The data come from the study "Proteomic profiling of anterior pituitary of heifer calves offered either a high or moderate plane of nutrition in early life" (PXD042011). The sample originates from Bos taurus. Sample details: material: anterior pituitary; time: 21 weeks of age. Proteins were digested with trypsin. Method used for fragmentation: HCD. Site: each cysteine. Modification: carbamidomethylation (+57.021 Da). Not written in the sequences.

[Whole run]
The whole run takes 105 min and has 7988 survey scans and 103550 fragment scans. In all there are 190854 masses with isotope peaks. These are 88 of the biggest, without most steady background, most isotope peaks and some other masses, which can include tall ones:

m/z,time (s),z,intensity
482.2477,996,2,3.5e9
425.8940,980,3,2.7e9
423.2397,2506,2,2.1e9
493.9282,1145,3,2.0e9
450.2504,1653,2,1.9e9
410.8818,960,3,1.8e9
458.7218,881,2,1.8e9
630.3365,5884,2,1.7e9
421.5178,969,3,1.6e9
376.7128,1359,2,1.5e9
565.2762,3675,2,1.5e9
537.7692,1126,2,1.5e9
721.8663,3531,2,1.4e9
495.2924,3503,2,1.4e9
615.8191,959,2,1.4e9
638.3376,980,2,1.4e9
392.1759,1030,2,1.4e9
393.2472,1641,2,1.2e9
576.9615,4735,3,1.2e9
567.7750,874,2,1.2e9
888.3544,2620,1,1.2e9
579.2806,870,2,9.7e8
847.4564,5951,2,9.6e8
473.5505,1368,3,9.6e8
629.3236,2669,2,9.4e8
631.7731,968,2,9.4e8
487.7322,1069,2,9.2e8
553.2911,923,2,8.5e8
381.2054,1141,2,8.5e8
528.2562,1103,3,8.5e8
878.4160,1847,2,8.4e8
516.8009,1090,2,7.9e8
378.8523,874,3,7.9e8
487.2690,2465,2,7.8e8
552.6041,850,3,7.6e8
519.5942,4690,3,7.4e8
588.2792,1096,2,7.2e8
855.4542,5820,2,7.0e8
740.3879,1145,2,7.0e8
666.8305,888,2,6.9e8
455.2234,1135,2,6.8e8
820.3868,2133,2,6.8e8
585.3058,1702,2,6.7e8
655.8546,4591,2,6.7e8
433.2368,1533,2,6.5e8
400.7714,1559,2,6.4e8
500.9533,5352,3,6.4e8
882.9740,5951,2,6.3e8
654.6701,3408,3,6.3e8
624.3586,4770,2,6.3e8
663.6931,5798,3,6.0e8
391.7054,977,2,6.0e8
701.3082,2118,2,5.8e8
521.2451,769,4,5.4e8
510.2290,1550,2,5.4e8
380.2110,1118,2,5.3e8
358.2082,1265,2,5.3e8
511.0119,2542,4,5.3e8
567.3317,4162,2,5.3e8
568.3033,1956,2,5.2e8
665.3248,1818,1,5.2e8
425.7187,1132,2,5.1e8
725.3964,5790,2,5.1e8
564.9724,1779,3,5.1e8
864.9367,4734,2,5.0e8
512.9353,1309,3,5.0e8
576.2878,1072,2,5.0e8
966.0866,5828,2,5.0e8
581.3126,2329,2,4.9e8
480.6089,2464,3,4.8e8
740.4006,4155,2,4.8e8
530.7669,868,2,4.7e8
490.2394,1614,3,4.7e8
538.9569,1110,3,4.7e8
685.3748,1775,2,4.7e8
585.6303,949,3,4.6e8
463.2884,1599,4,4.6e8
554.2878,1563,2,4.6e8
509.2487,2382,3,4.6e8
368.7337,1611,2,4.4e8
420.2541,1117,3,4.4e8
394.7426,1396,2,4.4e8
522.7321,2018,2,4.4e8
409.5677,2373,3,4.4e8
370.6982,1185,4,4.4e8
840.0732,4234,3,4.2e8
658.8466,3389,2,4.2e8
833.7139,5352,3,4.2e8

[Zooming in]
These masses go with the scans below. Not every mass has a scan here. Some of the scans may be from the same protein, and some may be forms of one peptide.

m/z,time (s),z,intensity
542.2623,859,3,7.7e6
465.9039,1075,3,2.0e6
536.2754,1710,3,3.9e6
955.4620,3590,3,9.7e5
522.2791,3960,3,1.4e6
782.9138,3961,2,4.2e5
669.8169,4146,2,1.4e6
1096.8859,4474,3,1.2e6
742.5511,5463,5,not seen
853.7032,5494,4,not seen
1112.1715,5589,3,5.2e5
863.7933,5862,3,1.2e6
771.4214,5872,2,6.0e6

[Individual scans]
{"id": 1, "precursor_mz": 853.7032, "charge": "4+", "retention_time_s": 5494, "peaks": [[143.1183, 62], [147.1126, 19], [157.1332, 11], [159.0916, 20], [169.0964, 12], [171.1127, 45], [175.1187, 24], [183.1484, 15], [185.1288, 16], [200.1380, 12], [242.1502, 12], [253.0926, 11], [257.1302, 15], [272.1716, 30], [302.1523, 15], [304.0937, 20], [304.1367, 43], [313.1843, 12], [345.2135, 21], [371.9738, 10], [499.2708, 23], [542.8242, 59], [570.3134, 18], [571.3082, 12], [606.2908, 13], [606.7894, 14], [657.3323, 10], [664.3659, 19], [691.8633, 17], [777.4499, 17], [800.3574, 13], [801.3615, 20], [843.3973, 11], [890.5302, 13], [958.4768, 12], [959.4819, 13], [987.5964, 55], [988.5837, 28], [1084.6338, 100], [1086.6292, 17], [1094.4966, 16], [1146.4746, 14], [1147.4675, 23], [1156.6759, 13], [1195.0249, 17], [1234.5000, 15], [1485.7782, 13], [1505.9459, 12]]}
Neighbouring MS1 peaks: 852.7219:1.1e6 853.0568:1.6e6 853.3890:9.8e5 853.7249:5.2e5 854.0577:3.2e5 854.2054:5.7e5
Sequence: LAGAWASDAYSPQGLRPVVSTEAPPIIFATPTK (prob. 90%)
Fragment assignments: y10 1084.63 | internal GL-CO 143.12 | y10 2+ 542.82 | y9 987.60 | internal GL 171.11 | b5 499.27 | y3 345.21 | immonium W 159.09 | y1 147.11 | y6 664.37 | b6 570.31 | y7 777.45 | b2 185.13 | y8 890.53 | b3 242.15 | internal AP 169.10 | b4 313.18 | b9 843.40 | a2 157.13 | b7 657.33

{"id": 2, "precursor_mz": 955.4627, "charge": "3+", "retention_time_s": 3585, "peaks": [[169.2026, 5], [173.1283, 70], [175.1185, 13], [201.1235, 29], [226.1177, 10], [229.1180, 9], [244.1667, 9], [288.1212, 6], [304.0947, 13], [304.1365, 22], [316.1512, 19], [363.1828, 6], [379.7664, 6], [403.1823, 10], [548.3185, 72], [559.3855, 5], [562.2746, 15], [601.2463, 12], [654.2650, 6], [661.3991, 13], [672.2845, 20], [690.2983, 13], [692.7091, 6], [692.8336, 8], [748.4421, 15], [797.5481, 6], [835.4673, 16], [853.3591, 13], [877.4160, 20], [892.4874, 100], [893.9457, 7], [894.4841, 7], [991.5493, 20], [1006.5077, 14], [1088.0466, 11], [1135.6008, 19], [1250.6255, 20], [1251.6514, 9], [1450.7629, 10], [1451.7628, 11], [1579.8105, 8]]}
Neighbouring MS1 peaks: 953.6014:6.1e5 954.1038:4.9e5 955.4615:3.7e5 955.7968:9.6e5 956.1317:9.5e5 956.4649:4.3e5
Sequence: SLDSSEAYPQHAQSLDGSVGSSIPLYR (prob. 99%)
Fragment assignments: y8 892.49 | y4 548.32 | a2 173.13 | b2 201.12 | b7-H2O 672.28 | y12 1250.63 | y9 991.55 | b3 316.15 | y11 1135.60 | y7 835.47 | internal PQHAQ 562.27 | y6 748.44 | y19 2+ 1006.51 | y1 175.12 | b7 690.30 | y5 661.40 | b8 853.36 | b6-H2O 601.25 | y20 2+ 1088.05 | y14 iso1 1451.76 | internal PQ 226.12 | y14 1450.76 | b4 403.18 | internal LD 229.12 | y17 2+ 893.95 | internal SEA 288.12

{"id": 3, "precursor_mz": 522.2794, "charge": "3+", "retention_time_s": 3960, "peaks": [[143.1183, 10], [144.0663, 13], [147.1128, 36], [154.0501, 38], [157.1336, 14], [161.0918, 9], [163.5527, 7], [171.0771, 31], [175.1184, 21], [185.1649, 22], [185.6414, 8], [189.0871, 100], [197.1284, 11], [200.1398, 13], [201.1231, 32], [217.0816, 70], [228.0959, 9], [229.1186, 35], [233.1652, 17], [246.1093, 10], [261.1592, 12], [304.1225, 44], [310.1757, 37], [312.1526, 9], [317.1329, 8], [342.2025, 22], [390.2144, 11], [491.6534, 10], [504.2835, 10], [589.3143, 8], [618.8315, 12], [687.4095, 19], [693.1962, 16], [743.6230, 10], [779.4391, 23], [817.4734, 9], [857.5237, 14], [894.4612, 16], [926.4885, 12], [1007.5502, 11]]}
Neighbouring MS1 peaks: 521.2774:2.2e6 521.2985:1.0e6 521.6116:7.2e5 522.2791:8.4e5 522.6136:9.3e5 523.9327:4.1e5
Sequence: SEIDLLDIRAEYK (prob. 99%)
Fragment assignments: a2 189.09 | b2 217.08 | y2 310.18 | y1 147.11 | y6 779.44 | internal IDL 342.20 | y7 894.46 | y8 1007.55 | y8 2+ 504.28 | b3-H2O 312.15

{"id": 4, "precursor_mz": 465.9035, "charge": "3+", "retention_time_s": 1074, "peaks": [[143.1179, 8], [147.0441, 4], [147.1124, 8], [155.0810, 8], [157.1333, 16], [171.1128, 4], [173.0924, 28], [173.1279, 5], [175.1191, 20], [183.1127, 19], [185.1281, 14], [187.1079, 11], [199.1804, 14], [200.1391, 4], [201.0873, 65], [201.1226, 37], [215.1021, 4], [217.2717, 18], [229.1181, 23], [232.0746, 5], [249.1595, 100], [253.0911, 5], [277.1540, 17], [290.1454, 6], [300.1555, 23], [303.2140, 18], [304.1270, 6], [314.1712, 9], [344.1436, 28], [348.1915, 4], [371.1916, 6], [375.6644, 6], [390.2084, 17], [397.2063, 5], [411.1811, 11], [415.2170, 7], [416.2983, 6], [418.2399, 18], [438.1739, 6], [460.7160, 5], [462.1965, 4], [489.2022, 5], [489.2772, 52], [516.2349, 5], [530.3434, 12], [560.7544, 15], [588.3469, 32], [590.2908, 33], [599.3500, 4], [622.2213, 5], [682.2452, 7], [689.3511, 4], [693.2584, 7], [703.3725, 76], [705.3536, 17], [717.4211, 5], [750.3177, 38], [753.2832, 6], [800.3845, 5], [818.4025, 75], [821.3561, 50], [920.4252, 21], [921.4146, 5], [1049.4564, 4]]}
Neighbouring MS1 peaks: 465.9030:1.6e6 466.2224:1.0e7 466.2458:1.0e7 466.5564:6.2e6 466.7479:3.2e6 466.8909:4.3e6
Sequence: HDNAEDALNLKR (prob. 90%)
Fragment assignments: y1 175.12 | y2 303.21 | y4 530.34 | b6 682.25 | b7 753.28 | y3 416.30 | b4 438.17 | b2 253.09 | y3-NH3 2+ 200.14

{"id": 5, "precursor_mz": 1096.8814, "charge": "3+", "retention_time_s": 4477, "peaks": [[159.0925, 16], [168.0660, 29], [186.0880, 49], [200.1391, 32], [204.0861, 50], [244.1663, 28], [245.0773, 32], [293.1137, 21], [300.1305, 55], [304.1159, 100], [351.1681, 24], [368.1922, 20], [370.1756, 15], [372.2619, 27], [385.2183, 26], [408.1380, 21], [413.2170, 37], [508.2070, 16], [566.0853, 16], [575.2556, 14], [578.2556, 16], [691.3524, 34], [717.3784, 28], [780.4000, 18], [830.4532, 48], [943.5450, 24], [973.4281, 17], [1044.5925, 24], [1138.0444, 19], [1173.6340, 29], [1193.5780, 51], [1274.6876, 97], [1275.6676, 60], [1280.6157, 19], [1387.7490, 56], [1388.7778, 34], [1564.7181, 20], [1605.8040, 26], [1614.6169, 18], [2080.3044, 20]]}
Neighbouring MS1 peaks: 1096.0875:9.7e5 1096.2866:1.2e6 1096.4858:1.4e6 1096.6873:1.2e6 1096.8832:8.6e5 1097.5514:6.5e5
Sequence: KAPGFGGFGSSTVSGGSTTSMITETIIETDKPK (prob. 90%)
Fragment assignments: y11 1274.69 | y12 1387.75 | b13 1193.58 | y7 830.45 | b2 200.14 | y10 1173.63 | y6 717.38 | y2 244.17 | y3 372.26 | y8 943.55 | y9 1044.59 | b18-H2O 1564.72 | b14 1280.62

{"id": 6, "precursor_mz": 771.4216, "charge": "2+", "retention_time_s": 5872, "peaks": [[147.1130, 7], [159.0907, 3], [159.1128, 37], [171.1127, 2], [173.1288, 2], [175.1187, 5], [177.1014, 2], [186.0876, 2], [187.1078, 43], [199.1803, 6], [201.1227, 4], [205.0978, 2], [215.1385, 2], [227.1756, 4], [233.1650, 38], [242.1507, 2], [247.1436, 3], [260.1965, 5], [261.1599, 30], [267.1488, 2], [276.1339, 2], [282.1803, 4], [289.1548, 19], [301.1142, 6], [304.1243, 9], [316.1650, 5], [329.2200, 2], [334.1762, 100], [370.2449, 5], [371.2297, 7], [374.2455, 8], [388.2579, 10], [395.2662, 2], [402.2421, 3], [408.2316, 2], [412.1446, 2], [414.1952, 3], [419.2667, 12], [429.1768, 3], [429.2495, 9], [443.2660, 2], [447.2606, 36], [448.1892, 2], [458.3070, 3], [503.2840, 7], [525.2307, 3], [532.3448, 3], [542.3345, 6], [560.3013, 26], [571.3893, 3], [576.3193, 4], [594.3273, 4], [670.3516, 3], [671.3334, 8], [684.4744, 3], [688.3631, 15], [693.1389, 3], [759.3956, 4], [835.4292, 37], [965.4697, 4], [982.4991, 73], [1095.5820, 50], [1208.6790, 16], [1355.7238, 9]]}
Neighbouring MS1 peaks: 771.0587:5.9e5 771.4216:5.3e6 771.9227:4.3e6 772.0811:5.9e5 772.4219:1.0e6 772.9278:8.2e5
Sequence: SVFIIFFQGDQLK (prob. 99%)
Fragment assignments: b3 334.18 | y8 982.50 | y9 1095.58 | b2 187.11 | internal FI-CO 233.17 | y7 835.43 | a2 159.11 | b4 447.26 | internal FI 261.16 | y5 560.30 | y10 1208.68 | y6 688.36 | a4 419.27 | y3 388.26 | b4-H2O 429.25 | y11 1355.72 | y6-NH3 671.33 | internal FII 374.25 | y1 147.11 | y3-NH3 371.23 | y4 503.28 | internal QGD 301.11 | internal II-CO 199.18 | b5-H2O 542.33 | y2 260.20 | y3-H2O 370.24 | b3-H2O 316.17 | internal II 227.18 | y8-NH3 965.47 | y6-H2O 670.35 | internal VF 247.14 | internal GDQL 414.20 | internal QL 242.15 | internal FQ 276.13 | internal QG 186.09 | internal IFF 408.23

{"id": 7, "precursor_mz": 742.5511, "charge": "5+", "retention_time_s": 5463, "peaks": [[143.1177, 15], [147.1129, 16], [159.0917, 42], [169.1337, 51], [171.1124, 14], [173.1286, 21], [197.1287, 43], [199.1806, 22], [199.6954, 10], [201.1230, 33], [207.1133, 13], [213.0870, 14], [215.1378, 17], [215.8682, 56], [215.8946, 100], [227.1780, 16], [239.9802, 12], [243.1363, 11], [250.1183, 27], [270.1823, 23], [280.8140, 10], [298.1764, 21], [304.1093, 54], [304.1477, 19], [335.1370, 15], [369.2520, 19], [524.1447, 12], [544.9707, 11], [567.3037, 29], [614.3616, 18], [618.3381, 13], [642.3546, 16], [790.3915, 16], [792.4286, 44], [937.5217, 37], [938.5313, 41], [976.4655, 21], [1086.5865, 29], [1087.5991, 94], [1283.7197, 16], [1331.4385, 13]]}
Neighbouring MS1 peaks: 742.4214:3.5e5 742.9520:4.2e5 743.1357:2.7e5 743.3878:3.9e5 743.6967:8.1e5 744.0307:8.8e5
Sequence: unassigned

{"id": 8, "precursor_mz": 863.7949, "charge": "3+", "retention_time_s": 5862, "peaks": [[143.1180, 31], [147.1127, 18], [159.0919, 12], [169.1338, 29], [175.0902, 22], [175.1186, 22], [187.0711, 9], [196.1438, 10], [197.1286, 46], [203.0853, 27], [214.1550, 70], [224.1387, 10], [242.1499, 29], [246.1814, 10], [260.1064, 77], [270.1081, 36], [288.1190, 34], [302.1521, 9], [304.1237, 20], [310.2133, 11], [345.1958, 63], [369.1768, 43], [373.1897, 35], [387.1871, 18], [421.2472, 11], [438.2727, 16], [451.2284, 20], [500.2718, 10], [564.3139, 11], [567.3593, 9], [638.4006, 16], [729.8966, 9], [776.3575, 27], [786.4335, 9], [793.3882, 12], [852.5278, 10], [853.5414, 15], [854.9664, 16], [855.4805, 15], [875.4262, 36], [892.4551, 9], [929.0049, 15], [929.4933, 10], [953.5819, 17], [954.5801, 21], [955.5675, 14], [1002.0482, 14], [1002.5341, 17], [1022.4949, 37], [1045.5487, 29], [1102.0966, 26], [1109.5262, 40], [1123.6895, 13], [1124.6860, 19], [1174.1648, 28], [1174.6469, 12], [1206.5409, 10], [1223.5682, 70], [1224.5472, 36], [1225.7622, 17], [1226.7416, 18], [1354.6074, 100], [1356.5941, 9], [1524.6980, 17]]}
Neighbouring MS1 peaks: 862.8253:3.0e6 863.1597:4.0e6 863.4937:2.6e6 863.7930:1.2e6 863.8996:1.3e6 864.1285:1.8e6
Sequence: DATVLSFFHILNGAALRGETETVK (prob. 90%)
Fragment assignments: b4-H2O 369.18 | b3-H2O 270.11 | y7-H2O 2+ 373.19 | b3 288.12 | y19 2+ 1045.55 | y20 2+ 1102.10 | y1 147.11 | b4 387.19 | y16 2+ 854.97 | y11 1174.65 | b5 500.27 | y2 246.18 | b2 187.07 | y15 2+ 786.43 | y14 2+ 729.90
Probable co-eluting peptide: QIPVLQTNNGPSLTGLTTIAAHLVK (3+, m/z 862.83): b2 242.15 | b4 438.27 | y5 567.36 | y6 638.40 | y8 852.53 | y9 953.58 | y11 1123.69

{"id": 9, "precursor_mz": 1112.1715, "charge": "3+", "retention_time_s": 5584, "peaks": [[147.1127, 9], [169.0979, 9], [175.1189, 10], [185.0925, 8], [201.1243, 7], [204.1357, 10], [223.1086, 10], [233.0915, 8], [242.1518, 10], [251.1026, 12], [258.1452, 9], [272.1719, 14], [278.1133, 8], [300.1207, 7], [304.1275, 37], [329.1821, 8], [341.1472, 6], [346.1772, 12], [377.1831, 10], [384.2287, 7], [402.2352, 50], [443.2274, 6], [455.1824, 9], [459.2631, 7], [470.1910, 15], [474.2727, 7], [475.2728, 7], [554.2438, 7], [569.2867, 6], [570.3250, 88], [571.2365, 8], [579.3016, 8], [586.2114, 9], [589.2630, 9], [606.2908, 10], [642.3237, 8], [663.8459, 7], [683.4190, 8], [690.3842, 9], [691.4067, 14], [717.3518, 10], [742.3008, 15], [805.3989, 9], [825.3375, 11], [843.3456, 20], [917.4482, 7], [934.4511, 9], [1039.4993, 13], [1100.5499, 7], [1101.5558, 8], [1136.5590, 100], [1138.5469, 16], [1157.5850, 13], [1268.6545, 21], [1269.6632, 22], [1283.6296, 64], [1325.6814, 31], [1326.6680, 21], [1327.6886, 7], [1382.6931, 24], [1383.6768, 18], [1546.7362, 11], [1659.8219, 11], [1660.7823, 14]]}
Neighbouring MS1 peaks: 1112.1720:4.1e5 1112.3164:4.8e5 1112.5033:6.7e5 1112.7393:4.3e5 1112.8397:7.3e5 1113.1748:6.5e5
Sequence: GMHEMGVTPDQETYVNYVFPSFDSIESVR (prob. 90%)
Fragment assignments: y10 1136.56 | y11 1283.63 | y12 1382.69 | b8 843.35 | internal PDQE 470.19 | b7 742.30 | y9 1039.50 | b8-H2O 825.34 | y14 1659.82 | internal YVN 377.18 | y1 175.12 | y8-H2O 934.45 | y6 690.38 | b5 586.21 | y7 805.40 | internal GVT 258.15 | internal PDQET 571.24 | y11 2+ 642.32 | internal PDQ 341.15

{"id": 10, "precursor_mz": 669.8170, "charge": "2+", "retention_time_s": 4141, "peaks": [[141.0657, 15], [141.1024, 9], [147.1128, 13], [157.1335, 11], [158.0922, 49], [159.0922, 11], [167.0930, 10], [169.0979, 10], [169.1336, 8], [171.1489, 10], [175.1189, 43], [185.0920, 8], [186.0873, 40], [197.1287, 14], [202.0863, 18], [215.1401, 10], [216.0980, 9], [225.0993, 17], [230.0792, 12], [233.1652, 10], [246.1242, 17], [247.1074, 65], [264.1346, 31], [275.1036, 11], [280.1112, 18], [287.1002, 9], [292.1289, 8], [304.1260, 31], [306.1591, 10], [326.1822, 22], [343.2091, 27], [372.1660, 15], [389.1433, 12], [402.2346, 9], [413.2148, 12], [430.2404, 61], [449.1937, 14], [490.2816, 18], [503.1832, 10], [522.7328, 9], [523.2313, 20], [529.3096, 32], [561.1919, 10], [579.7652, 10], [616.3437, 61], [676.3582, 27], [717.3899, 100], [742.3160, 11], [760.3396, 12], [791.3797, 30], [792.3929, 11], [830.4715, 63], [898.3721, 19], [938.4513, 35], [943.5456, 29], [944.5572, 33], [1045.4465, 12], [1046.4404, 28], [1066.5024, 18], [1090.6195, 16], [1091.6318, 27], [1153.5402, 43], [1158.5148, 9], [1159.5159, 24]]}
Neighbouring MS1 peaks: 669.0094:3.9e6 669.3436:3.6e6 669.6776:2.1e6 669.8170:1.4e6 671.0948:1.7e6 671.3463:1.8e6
Sequence: NASQFDWALMR (prob. 99%)
Fragment assignments: a2 158.09 | y9 1153.54 | y1 175.12 | b2 186.09 | y7 938.45 | y6 791.38 | y5 676.36 | y4 490.28 | y8 1066.50 | immonium W 159.09 | y2 306.16
Probable co-eluting peptide: QYNDGLSHFIITSVSPAR (3+, m/z 669.01): b2 292.13 | y3 343.21 | y4 430.24 | y5 529.31 | y6 616.34 | y7 717.39 | y8 830.47 | y10 1090.62

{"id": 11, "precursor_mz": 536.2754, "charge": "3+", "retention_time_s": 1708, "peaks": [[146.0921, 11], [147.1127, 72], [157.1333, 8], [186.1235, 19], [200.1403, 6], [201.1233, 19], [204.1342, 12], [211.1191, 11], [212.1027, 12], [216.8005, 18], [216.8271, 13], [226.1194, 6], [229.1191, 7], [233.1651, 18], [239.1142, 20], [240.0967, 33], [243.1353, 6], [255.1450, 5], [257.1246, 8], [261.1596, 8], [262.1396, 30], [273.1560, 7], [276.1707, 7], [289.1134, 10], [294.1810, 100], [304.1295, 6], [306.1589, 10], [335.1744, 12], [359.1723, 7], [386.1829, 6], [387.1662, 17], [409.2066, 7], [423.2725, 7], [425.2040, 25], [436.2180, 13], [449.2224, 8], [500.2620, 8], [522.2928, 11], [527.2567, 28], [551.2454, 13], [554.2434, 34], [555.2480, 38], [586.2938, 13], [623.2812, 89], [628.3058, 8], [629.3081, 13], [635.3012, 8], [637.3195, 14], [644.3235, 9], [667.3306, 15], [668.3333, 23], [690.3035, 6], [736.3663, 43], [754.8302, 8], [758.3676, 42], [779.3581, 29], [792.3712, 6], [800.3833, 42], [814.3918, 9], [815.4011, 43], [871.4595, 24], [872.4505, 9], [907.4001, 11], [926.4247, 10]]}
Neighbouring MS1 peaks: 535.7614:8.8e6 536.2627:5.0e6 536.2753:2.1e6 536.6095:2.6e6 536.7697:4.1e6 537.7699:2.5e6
Sequence: LKSEGENIISSNMGK (prob. 99%)
Fragment assignments: y6 623.28 | y1 147.11 | y7 736.37 | b7 758.37 | b8 871.46 | y2-H2O 186.12 | y3 335.17 | y2 204.13 | internal SSN 289.11 | b6 644.32 | y4 449.22 | b12-NH3 2+ 628.31

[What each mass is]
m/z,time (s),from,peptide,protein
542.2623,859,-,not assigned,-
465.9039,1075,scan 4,HDNAEDALNLKR,LRPPRC
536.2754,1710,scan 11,LKSEGENIISSNMGK,ARCN1
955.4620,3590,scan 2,SLDSSEAYPQHAQSLDGSVGSSIPLYR,SoHo domain-containing protein (A0ABI0NST6)
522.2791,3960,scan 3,SEIDLLDIRAEYK,ANXA11
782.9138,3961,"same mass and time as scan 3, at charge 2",SEIDLLDIRAEYK,ANXA11
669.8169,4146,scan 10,NASQFDWALMR,LRPPRC
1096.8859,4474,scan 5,KAPGFGGFGSSTVSGGSTTSMITETIIETDKPK,ARCN1
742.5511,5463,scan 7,not assigned,-
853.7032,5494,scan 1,LAGAWASDAYSPQGLRPVVSTEAPPIIFATPTK,COX7A2L
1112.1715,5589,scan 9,GMHEMGVTPDQETYVNYVFPSFDSIESVR,LRPPRC
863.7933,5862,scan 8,DATVLSFFHILNGAALRGETETVK,LRPPRC
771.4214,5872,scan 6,SVFIIFFQGDQLK,ATP6V0A1

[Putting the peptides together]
- Scans 4, 8, 9 and 10: 4 peptides of Leucine-rich PPR motif-containing protein, mitochondrial (LRPPRC, A0AAA9SR44). These scans cover residues 80-90, 465-493, 735-746 and 794-817 of its 1404 residues.
- Scans 5 and 11: 2 peptides of Coatomer subunit delta (ARCN1, P53619). These scans cover residues 179-211 and 242-256 of its 511 residues.